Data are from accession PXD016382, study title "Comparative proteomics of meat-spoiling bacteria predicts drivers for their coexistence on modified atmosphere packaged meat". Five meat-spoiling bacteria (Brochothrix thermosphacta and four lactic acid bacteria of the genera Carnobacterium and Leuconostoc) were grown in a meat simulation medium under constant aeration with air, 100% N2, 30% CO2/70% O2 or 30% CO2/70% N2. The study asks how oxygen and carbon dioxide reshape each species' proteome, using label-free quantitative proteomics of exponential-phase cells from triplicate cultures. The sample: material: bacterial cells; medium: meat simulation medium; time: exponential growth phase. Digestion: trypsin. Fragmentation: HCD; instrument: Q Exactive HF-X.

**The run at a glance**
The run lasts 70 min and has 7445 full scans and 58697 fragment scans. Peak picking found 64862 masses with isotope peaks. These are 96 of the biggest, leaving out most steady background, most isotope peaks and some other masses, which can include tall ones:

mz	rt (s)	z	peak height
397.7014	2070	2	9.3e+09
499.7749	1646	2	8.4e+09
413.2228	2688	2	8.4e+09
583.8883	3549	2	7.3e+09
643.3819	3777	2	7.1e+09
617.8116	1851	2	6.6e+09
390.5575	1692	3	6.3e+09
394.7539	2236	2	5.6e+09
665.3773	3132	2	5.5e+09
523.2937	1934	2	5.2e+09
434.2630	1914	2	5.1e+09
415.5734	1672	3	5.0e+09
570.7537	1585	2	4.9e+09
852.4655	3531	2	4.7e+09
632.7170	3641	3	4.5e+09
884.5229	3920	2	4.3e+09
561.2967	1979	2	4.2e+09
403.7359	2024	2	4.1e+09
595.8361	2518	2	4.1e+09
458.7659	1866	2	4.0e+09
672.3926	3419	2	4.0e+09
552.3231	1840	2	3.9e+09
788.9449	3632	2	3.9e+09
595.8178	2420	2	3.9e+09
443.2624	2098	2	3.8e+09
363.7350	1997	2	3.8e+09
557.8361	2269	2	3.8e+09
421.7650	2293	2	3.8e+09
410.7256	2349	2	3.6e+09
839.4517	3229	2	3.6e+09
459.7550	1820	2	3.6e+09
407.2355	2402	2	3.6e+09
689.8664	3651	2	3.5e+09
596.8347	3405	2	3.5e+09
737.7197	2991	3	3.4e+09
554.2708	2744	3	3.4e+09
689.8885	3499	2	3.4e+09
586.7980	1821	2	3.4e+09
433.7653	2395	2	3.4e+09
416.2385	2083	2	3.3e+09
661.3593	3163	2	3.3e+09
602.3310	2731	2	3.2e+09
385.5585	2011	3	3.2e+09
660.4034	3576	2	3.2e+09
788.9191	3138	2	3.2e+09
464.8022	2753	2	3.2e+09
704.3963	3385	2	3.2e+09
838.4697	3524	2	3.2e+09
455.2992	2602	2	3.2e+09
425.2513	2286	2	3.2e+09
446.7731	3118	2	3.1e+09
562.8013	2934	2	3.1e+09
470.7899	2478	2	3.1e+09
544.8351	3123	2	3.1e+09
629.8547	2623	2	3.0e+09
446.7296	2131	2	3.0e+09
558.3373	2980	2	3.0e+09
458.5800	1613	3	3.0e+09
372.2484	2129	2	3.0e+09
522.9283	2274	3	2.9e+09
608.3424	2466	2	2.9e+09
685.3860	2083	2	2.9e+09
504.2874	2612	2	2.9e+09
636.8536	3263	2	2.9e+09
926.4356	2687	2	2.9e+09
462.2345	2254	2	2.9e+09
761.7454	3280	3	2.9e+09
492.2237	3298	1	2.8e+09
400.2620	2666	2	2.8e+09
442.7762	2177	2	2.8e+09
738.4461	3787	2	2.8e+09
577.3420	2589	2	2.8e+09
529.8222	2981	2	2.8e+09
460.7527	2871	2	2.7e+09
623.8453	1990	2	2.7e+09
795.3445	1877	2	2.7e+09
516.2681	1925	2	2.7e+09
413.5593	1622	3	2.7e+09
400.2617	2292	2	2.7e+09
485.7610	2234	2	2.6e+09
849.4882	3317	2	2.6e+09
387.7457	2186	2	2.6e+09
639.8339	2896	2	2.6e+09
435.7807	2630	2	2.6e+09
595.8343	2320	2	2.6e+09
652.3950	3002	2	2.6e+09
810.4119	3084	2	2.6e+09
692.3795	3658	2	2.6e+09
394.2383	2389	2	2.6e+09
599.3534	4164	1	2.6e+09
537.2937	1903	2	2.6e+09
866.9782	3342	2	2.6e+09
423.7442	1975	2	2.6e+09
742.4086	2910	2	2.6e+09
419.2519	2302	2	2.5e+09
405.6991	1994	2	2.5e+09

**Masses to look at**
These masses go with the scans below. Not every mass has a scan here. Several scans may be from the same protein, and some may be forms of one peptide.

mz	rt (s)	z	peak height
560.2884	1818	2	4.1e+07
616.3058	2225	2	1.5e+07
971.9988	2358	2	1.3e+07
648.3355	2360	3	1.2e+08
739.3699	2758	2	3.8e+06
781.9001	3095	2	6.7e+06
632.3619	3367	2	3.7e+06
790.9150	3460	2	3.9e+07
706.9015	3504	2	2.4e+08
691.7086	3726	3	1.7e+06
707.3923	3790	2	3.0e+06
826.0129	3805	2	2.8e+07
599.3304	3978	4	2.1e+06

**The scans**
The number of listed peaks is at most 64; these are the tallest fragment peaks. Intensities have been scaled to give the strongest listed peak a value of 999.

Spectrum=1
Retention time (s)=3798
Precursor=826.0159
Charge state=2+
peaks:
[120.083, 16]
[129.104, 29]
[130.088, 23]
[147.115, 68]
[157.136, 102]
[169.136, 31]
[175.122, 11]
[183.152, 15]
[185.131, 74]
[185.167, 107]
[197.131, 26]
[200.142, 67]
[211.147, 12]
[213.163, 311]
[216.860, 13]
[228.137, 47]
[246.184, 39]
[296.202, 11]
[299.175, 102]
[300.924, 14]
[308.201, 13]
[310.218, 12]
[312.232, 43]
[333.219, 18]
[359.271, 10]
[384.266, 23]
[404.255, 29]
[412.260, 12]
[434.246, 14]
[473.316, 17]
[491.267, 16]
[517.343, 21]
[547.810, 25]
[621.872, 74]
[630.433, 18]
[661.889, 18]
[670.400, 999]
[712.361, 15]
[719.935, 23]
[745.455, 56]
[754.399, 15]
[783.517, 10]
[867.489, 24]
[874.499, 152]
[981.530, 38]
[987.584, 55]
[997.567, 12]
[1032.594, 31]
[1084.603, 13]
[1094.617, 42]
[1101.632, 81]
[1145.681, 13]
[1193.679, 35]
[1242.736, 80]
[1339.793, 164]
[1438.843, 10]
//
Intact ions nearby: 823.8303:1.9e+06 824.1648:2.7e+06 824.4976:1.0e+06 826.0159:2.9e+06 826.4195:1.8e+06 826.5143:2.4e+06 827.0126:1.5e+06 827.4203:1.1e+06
Candidates:
* IVVPPLGNQFINLVK	confident
Protein: Amino acid ABC transporter permease (glnM, A0A1D2LU45)
Peak labels: imm. F = 120.083, y_1-H2O = 129.104, y_1-NH3 = 130.088, y_1 = 147.115, int VP-CO = 169.136, int PL-CO = 183.152, a_2 = 185.167, int VP = 197.131, int IN-CO = 200.142, int PL = 211.147, b_2 = 213.163, int IN = 228.137, y_2 = 246.184, int VVP = 296.202, int PPL = 308.201, b_3 = 312.232, y_3 = 359.271, y_4 = 473.316, y_11 2+ = 621.872, y_12-NH3 2+ = 661.889, y_12 2+ = 670.400, y_13 2+ = 719.935, y_9 = 1032.594, y_10 = 1145.681, y_11 = 1242.736, y_12 = 1339.793

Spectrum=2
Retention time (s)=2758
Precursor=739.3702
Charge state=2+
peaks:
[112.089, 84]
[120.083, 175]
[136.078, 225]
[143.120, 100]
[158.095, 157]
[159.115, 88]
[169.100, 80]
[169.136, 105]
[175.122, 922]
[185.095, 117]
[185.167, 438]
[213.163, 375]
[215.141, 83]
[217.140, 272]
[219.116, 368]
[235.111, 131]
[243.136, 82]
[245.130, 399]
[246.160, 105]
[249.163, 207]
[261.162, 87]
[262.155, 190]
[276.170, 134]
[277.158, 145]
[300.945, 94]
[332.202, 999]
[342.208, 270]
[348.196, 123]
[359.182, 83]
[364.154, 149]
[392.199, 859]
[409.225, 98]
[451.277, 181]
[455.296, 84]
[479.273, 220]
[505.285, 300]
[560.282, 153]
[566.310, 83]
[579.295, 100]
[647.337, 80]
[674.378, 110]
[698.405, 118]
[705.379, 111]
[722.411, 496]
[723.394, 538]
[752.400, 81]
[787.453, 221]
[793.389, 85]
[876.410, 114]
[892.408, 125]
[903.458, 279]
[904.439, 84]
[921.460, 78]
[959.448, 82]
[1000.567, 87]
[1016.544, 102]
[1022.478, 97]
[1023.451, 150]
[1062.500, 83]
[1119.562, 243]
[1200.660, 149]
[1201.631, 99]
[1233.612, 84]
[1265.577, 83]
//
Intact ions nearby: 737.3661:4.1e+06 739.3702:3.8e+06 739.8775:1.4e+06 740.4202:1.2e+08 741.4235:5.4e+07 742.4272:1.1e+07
Candidates:
* IMNPTQDVFEQR	confident
Protein: O-acetylhomoserine aminocarboxypropyltransferase/cysteine synthase (CNY62_09595, A0A1D2LVP4)
Peak labels: imm. R-NH3 = 112.089, imm. F = 120.083, y_1-NH3 = 158.095, y_1 = 175.122, a_2 = 217.140, b_2 = 245.130, b_3 = 359.182, y_9 2+ = 560.282, y_4 = 579.295, y_6 = 793.389, y_7-H2O = 903.458, y_7-NH3 = 904.439, y_7 = 921.460, y_8 = 1022.478, y_9 = 1119.562, y_10 = 1233.612

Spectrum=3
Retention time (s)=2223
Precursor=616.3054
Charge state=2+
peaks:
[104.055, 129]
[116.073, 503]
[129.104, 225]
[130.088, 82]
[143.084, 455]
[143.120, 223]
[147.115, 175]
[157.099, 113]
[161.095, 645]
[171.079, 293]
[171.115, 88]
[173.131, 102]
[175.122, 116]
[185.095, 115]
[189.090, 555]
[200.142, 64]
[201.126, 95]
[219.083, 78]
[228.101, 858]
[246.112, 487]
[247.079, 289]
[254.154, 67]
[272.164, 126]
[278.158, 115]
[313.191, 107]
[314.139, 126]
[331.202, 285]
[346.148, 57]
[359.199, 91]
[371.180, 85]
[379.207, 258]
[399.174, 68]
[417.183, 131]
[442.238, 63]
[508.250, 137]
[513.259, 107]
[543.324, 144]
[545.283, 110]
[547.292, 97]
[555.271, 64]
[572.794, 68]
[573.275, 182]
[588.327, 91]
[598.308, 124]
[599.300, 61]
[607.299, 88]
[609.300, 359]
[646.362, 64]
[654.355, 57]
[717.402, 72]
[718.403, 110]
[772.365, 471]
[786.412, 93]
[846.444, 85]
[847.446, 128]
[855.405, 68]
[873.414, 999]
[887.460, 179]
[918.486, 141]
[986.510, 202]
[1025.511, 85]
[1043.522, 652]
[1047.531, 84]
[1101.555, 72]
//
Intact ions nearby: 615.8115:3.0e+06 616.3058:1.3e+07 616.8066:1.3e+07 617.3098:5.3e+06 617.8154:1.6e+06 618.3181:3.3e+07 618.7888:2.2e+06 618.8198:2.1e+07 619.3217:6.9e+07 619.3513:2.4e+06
Candidates:
* STGLTYTETMK	confident
Protein: Amino acid ABC transporter permease (glnM, A0A1D2LU45)
Peak labels: imm. M = 104.055, y_1-H2O = 129.104, y_1-NH3 = 130.088, int GL-CO = 143.120, y_1 = 147.115, a_2 = 161.095, b_2-H2O = 171.079, int GL = 171.115, b_2 = 189.090, b_3-H2O = 228.101, b_3 = 246.112, int TGL-H2O = 254.154, int TGL = 272.164, y_2 = 278.158, a_4 = 331.202, b_4 = 359.199, y_3 = 379.207, b_5-H2O = 442.238, y_4 = 508.250, y_9-H2O 2+ = 513.259, y_10 2+ = 572.794, prec-H2O 2+ = 607.299, y_5 = 609.300, y_6 = 772.365, y_7-H2O = 855.405, y_7 = 873.414, y_8 = 986.510, y_9-H2O = 1025.511, y_9 = 1043.522
Further peaks fit a co-eluting peptide: SPEAEAVAEATR (2+, m/z 615.81): y_1 = 175.122, b_2 = 185.095, b_3 = 314.139, y_5 = 547.292, y_6 = 646.362, y_7 = 717.402, y_8 = 846.444

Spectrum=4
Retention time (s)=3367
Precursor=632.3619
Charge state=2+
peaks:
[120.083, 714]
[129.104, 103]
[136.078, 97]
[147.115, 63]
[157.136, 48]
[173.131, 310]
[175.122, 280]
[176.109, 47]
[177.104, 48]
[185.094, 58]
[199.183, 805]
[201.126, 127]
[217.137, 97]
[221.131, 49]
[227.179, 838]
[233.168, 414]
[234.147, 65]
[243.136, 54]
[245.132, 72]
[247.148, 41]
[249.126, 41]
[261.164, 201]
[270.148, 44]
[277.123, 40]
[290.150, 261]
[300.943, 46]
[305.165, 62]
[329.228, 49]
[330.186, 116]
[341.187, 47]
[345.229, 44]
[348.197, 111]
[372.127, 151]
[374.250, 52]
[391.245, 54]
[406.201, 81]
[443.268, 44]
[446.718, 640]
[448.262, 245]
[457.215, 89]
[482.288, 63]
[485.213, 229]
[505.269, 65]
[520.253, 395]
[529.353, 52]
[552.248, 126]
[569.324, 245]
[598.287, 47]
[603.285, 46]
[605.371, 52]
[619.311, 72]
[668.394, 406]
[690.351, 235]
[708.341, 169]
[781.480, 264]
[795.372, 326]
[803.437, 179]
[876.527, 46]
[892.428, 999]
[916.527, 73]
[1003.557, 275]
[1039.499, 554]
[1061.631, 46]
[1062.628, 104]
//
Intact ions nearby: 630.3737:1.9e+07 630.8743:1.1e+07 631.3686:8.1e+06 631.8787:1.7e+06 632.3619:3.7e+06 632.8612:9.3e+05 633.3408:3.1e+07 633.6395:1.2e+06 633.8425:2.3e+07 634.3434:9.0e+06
Candidates:
* LFSLLANVGDSK	confident
Protein: O-acetylhomoserine aminocarboxypropyltransferase/cysteine synthase (CNY62_09595, A0A1D2LVP4)
Peak labels: imm. F = 120.083, y_1-H2O = 129.104, y_1 = 147.115, a_2 = 233.168, y_2 = 234.147, b_2 = 261.164, b_3-H2O = 330.186, b_3 = 348.197, y_4 = 406.201, b_4-H2O = 443.268, y_5 = 505.269, y_6 = 619.311, y_7 = 690.351, y_8 = 803.437, y_9 = 916.527, y_10 = 1003.557
Further peaks fit a co-eluting peptide: IIFPSGVFDDR (2+, m/z 633.34): y_1 = 175.122, b_2 = 227.179, y_2 = 290.150, b_3 = 374.250, y_4 = 552.248, y_6 = 708.341, y_7 = 795.372, y_8 = 892.428, y_9 = 1039.499

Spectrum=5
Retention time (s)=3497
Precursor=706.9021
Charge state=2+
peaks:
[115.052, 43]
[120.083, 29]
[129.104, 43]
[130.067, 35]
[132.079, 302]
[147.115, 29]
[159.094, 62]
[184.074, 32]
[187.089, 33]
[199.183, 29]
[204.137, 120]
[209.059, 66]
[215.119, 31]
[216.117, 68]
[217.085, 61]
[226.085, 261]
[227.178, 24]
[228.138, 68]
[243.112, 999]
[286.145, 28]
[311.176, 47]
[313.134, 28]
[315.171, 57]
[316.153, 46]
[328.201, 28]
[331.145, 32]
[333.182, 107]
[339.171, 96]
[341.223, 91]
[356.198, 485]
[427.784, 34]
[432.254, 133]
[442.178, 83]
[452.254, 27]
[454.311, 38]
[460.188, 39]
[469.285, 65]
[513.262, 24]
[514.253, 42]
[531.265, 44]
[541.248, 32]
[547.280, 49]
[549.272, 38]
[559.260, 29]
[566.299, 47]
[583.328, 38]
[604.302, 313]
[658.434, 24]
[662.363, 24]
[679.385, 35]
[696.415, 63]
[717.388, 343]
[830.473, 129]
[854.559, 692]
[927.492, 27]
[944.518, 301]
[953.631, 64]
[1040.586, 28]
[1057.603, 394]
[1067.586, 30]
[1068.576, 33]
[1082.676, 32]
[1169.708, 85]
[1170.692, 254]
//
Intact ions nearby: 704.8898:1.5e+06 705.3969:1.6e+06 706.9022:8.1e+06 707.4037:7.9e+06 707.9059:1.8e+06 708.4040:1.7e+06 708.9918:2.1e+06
Candidates:
* NQILNIIGDVEGK	confident
Protein: Putative ribose-phosphate pyrophosphokinase (prs, A0A1D2LG69)
Peak labels: y_1-H2O = 129.104, y_1 = 147.115, int IL-CO = 199.183, y_2 = 204.137, a_2 = 215.119, b_2-NH3 = 226.085, int IL = 227.178, int LN = 228.138, b_2 = 243.112, int IGD = 286.145, y_3-H2O = 315.171, y_3-NH3 = 316.153, a_3 = 328.201, y_3 = 333.182, b_3-NH3 = 339.171, int ILN = 341.223, b_3 = 356.198, y_4 = 432.254, b_4-NH3 = 452.254, int ILNI = 454.311, b_4 = 469.285, y_5 = 547.280, b_5-NH3 = 566.299, b_5 = 583.328, y_6 = 604.302, b_6-NH3 = 679.385, b_6 = 696.415, y_7 = 717.388, y_8 = 830.473, y_9-NH3 = 927.492, y_9 = 944.518, y_10-NH3 = 1040.586, y_10 = 1057.603, y_11 = 1170.692

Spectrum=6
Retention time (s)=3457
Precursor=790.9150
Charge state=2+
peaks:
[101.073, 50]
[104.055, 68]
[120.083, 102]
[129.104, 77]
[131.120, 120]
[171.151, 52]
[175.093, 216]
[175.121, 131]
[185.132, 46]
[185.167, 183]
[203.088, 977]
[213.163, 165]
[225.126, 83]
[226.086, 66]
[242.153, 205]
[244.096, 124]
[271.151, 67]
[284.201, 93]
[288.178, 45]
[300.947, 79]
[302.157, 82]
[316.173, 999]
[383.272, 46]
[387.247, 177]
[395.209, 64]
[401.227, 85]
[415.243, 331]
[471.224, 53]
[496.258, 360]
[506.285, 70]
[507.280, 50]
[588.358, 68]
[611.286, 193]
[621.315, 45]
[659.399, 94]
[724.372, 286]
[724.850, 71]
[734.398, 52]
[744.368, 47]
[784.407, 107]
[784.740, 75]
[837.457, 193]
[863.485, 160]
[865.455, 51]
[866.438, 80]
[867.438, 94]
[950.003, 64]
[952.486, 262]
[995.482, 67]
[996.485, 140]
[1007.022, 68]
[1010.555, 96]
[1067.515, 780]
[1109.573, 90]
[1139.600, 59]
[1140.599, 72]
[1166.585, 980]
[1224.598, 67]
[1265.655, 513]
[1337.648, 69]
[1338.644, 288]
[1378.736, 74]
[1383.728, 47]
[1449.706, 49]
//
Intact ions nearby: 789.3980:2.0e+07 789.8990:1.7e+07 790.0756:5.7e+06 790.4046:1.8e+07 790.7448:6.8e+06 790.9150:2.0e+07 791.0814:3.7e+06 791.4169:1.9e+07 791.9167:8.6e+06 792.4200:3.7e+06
Candidates:
* MAIVVDDIIDTGYR	confident
Protein: Putative ribose-phosphate pyrophosphokinase (prs, A0A1D2LG69)
Peak labels: imm. M = 104.055, a_2 = 175.093, y_1 = 175.121, int AI = 185.132, int IV-CO = 185.167, b_2 = 203.088, int IV = 213.163, int AIV = 284.201, a_3 = 288.178, b_3 = 316.173, int AIVV = 383.272, a_4 = 387.247, y_3 = 395.209, b_4 = 415.243, y_4 = 496.258, y_5 = 611.286, y_6 = 724.372, b_7 = 744.368, y_7 = 837.457, y_8 = 952.486, y_9 = 1067.515, y_10 = 1166.585, y_11 = 1265.655, y_12 = 1378.736
Further peaks fit a co-eluting peptide: IQNDLEMLDMSLR (2+, m/z 789.40): b_2 = 242.153, b_4 = 471.224, y_4 = 506.285, y_5 = 621.315, y_6 = 734.398

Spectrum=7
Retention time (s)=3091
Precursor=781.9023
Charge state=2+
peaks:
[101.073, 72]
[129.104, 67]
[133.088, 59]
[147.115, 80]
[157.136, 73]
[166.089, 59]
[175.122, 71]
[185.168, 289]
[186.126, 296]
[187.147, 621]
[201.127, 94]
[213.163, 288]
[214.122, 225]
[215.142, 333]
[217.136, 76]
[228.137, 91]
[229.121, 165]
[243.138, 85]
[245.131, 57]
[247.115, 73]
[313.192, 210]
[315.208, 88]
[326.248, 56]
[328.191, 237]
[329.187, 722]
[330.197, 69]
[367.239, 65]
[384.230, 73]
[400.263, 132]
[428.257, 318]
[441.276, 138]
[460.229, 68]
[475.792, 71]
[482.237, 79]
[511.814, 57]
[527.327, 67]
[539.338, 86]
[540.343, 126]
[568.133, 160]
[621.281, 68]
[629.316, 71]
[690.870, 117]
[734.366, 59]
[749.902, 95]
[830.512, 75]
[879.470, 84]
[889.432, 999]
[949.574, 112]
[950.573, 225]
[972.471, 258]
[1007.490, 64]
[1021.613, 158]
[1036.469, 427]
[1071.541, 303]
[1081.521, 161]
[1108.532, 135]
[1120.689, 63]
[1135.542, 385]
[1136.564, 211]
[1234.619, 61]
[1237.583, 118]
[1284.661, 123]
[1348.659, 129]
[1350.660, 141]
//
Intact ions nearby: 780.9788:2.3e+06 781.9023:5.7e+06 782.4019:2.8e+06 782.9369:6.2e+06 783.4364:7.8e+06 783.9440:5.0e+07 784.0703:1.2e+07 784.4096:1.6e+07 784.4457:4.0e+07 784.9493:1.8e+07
Candidates:
* TINVVM(ox)PYFGYSR	confident
Protein: Putative ribose-phosphate pyrophosphokinase (prs, A0A1D2LG69)
Peak labels: y_1 = 175.122, int NV-CO = 186.126, a_2 = 187.147, int NV = 214.122, b_2 = 215.142, int IN = 228.137, y_2-NH3 = 245.131, int VM(ox) = 247.115, int NVV = 313.192, b_3 = 329.187, a_4 = 400.263, b_4 = 428.257, int NVVM(ox) = 460.229, b_5 = 527.327, y_5 = 629.316, prec-CH4SO 2+ = 749.902, y_7 = 889.432, y_8-CH4SO = 972.471, y_8 = 1036.469, y_9-CH4SO = 1071.541, y_9 = 1135.542, y_10 = 1234.619, y_11-CH4SO = 1284.661, y_11 = 1348.659
Further peaks fit a co-eluting peptide: VIIETC(cam)LLTDEEK (2+, m/z 781.91): y_1 = 147.115, b_2 = 213.163, b_3 = 326.248, y_5 = 621.281, y_6 = 734.366, y_8 = 1007.490, y_9 = 1108.532, y_10 = 1237.583, y_11 = 1350.660

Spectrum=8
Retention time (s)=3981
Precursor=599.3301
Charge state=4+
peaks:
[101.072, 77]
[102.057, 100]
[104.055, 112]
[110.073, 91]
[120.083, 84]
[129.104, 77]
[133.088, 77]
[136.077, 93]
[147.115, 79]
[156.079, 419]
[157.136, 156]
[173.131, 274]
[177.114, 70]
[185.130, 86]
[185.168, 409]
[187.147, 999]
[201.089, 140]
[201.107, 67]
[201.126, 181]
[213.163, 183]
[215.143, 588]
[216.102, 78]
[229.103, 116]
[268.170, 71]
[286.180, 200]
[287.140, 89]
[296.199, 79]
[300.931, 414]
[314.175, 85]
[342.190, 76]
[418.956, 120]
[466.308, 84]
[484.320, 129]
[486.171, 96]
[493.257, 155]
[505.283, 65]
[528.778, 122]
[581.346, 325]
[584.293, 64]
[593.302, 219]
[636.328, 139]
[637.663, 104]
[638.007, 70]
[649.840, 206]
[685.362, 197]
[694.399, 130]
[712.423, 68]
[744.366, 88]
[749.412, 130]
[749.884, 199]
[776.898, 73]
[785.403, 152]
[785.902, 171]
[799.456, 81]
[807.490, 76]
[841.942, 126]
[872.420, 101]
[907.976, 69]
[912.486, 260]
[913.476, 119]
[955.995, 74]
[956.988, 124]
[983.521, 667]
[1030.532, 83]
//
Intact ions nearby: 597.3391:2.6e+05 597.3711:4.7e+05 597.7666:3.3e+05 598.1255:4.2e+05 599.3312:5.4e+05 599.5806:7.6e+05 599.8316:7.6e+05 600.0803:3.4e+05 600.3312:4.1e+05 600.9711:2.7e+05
Candidates:
* VLTVAPMLAEAIEAIQNHHSIH	confident
Protein: Putative ribose-phosphate pyrophosphokinase (prs, A0A1D2LG69)
Peak labels: imm. Q = 101.072, imm. E = 102.057, imm. M = 104.055, imm. H = 110.073, y_1 = 156.079, a_2 = 185.168, b_2 = 213.163, int VAP = 268.170, b_3-H2O = 296.199, int LAE = 314.175, int PML = 342.190, b_5-H2O = 466.308, b_5 = 484.320, y_4 = 493.257, y_9 2+ = 528.778, y_10-H2O 2+ = 584.293, y_10 2+ = 593.302, y_17 3+ = 637.663, y_11 2+ = 649.840, y_12 2+ = 685.362, b_7-H2O = 694.399, b_7 = 712.423, y_6 = 744.366, y_13 2+ = 749.884, y_14-NH3 2+ = 776.898, y_14 2+ = 785.403, y_14 2+ M+1 = 785.902, b_8-H2O = 807.490, y_15 2+ = 841.942, y_7 = 872.420, y_17 2+ = 955.995

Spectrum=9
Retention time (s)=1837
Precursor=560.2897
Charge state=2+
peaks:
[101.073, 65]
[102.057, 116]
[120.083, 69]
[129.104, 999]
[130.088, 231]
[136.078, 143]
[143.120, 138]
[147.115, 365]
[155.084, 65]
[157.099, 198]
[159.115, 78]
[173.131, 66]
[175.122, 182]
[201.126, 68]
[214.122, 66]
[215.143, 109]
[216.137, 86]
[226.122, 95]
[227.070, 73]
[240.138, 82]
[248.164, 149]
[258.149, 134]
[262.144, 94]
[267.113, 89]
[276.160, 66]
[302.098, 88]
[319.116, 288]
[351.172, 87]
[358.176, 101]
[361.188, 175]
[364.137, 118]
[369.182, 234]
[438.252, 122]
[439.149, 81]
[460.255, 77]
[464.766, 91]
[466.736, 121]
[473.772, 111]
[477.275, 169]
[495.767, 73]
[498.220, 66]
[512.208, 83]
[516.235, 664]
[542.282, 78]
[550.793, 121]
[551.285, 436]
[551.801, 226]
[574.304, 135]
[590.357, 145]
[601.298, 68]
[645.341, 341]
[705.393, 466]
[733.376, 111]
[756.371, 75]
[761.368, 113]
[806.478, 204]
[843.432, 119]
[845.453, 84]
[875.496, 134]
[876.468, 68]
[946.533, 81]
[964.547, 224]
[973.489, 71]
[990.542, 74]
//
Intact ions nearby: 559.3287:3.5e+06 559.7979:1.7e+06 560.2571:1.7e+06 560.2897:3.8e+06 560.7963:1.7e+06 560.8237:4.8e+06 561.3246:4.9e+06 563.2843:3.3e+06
Candidates:
* KEEEEKAEK	leaning
Protein: Penicillin-binding protein (MX635_13215, A0AAW8REA8, Carnobacterium divergens), if the peptide is right
Peak labels: imm. E = 102.057, y_1-H2O = 129.104, y_1-NH3 = 130.088, y_1 = 147.115, b_2-H2O = 240.138, b_2 = 258.149, y_2 = 276.160, b_3-H2O = 369.182, b_4 = 516.235, prec-H2O 2+ = 551.285

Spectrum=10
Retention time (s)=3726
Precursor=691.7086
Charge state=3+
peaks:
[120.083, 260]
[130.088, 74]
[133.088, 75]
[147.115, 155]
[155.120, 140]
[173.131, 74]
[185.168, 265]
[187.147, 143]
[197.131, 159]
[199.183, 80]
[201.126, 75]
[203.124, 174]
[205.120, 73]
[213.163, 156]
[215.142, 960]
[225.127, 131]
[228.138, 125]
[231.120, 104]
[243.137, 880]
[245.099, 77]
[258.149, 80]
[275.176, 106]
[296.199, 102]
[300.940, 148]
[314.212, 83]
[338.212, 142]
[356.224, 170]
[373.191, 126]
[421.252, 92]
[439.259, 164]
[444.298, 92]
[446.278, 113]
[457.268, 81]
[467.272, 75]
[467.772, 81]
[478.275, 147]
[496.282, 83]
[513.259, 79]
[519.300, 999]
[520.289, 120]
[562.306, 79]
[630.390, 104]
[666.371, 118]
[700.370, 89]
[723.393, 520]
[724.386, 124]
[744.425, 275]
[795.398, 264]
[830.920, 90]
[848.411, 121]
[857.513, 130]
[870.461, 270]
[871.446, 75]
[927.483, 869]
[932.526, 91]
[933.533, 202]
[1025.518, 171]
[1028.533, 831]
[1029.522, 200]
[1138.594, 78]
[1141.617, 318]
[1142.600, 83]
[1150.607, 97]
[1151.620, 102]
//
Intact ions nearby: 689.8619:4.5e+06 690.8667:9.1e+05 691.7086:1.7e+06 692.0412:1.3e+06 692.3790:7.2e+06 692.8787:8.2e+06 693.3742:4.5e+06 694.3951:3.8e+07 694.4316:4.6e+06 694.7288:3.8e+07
Candidates:
* VLTVAPM(ox)LAEAIEAIQNHH	leaning
Protein: Putative ribose-phosphate pyrophosphokinase (prs, A0A1D2LG69), if the peptide is right
Peak labels: a_2 = 185.168, b_2 = 213.163, b_3-H2O = 296.199, b_3 = 314.212, y_14 2+ = 795.398, y_15 2+ = 830.920, y_7 = 848.411, y_16-H2O 2+ = 871.446

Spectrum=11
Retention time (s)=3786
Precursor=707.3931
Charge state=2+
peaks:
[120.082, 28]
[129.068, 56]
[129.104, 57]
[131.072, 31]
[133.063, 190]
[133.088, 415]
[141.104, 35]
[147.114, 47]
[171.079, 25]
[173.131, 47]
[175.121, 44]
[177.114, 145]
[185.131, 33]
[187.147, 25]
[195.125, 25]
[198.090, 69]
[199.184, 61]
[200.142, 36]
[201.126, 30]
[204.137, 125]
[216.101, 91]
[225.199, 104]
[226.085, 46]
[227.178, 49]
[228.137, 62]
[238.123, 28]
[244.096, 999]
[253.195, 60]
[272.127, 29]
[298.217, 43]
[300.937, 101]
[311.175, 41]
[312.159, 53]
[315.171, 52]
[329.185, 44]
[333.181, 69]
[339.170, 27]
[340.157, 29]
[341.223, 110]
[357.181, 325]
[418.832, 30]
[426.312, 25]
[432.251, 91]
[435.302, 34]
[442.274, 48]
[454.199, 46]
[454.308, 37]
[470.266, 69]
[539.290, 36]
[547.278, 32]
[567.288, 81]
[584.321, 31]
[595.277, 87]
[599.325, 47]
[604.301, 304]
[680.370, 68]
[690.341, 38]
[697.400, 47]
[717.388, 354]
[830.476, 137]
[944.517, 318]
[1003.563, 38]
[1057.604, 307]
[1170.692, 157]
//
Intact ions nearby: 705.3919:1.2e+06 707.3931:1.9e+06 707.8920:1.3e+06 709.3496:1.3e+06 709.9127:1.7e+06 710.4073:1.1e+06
Against scan 5, the neutral mass is about 0.98 Da heavier. The peaks in common include scan 5's y_4, y_5, y_6, y_7, y_8, y_9, y_10 and y_11. Shifted by that mass: that scan's b_2 to 244.096, b_3 to 357.181, b_4 to 470.266, b_6 to 697.400.
Candidates:
* N(deam)QILNIIGDVEGK	leaning
* NQ(deam)ILNIIGDVEGK	doubtful
Protein: Putative ribose-phosphate pyrophosphokinase (prs, A0A1D2LG69)
Peak labels for the leading candidate: y_1-H2O = 129.104, y_1 = 147.114, int IL-CO = 199.184, int LN-CO = 200.142, y_2 = 204.137, a_2 = 216.101, b_2-H2O = 226.085, int IL = 227.178, int LN = 228.137, b_2 = 244.096, int GDV = 272.127, y_3-H2O = 315.171, a_3 = 329.185, y_3 = 333.181, b_3-H2O = 339.170, b_3-NH3 = 340.157, int ILN = 341.223, b_3 = 357.181, y_4 = 432.251, a_4 = 442.274, int ILNI = 454.308, b_4 = 470.266, y_5 = 547.278, b_5-NH3 = 567.288, y_6 = 604.301, b_6-NH3 = 680.370, b_6 = 697.400, y_7 = 717.388, y_8 = 830.476, y_9 = 944.517, y_10 = 1057.604, y_11 = 1170.692

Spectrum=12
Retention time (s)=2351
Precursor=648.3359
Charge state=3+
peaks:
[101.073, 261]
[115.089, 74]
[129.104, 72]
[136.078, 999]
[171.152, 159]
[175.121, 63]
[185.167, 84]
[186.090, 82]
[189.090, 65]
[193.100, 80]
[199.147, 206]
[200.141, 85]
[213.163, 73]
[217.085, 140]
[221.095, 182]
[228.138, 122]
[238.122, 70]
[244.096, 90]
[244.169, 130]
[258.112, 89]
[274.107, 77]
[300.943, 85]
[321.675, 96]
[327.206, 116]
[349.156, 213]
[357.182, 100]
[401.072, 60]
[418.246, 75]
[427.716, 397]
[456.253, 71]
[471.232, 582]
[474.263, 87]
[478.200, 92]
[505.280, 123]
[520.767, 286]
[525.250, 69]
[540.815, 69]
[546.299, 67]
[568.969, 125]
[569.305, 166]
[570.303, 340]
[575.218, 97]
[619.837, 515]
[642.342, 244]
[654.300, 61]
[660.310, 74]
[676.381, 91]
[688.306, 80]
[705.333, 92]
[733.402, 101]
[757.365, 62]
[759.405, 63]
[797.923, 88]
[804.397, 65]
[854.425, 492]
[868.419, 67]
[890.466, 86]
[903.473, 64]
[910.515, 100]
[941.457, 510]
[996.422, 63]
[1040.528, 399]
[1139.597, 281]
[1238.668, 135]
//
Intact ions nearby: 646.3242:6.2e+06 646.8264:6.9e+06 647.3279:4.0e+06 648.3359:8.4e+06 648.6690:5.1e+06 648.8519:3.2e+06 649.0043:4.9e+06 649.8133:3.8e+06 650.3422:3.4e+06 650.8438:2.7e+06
Candidates:
* YGQENIVVVSPDHSGVSR	confident
Protein: Putative ribose-phosphate pyrophosphokinase (prs, A0A1D2LG69)
Peak labels: imm. Q = 101.073, imm. Y = 136.078, int VV-CO = 171.152, y_1 = 175.121, int IV-CO = 185.167, int GQ = 186.090, a_2 = 193.100, int VV = 199.147, int NI-CO = 200.141, int IV = 213.163, b_2 = 221.095, int NI = 228.138, int EN = 244.096, int QE = 258.112, y_6 2+ = 321.675, int NIV = 327.206, b_3 = 349.156, int ENI = 357.182, y_4 = 418.246, y_8 2+ = 427.716, int ENIV = 456.253, y_9 2+ = 471.232, b_4 = 478.200, y_5 = 505.280, y_10 2+ = 520.767, y_11 2+ = 570.303, b_5-NH3 = 575.218, y_12 2+ = 619.837, y_6 = 642.342, y_13 2+ = 676.381, b_6-NH3 = 688.306, b_6 = 705.333, y_14 2+ = 733.402, y_7 = 757.365, y_15 2+ = 797.923, b_7 = 804.397, y_8 = 854.425, y_17 2+ = 890.466, b_8 = 903.473, y_9 = 941.457, y_10 = 1040.528, y_11 = 1139.597, y_12 = 1238.668

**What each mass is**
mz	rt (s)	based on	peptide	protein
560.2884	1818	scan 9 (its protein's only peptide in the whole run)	KEEEEKAEK (uncertain)	Penicillin-binding protein (A0AAW8REA8), if the peptide is right (rests on one peptide)
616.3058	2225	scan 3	STGLTYTETMK	glnM
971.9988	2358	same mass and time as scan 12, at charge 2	YGQENIVVVSPDHSGVSR	prs
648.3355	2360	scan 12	YGQENIVVVSPDHSGVSR	prs
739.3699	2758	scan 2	IMNPTQDVFEQR	O-acetylhomoserine aminocarboxypropyltransferase/cysteine synthase (A0A1D2LVP4)
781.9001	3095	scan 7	TINVVM(ox)PYFGYSR	prs
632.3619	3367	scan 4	LFSLLANVGDSK	O-acetylhomoserine aminocarboxypropyltransferase/cysteine synthase (A0A1D2LVP4)
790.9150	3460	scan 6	MAIVVDDIIDTGYR	prs
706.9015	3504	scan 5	NQILNIIGDVEGK	prs
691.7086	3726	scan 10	VLTVAPM(ox)LAEAIEAIQNHH (uncertain)	prs, if the peptide is right
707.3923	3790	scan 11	N(deam)QILNIIGDVEGK (site uncertain)	prs
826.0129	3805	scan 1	IVVPPLGNQFINLVK	glnM
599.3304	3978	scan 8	VLTVAPMLAEAIEAIQNHHSIH	prs

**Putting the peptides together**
- Scans 1 and 3: 2 peptides of Amino acid ABC transporter permease (glnM, A0A1D2LU45). These scans cover residues 121-131 and 141-155 of its 215 residues.
- Scans 2 and 4: 2 peptides of O-acetylhomoserine aminocarboxypropyltransferase/cysteine synthase (CNY62_09595, A0A1D2LVP4). These scans cover residues 61-72 and 364-375 of its 429 residues.
- Scans 5, 6, 7, 8, 11 and 12: 5 peptides of Putative ribose-phosphate pyrophosphokinase (prs, A0A1D2LG69). These scans cover residues 88-100, 163-180, 204-230 and 290-311 of its 311 residues. Scan 10 may belong here too.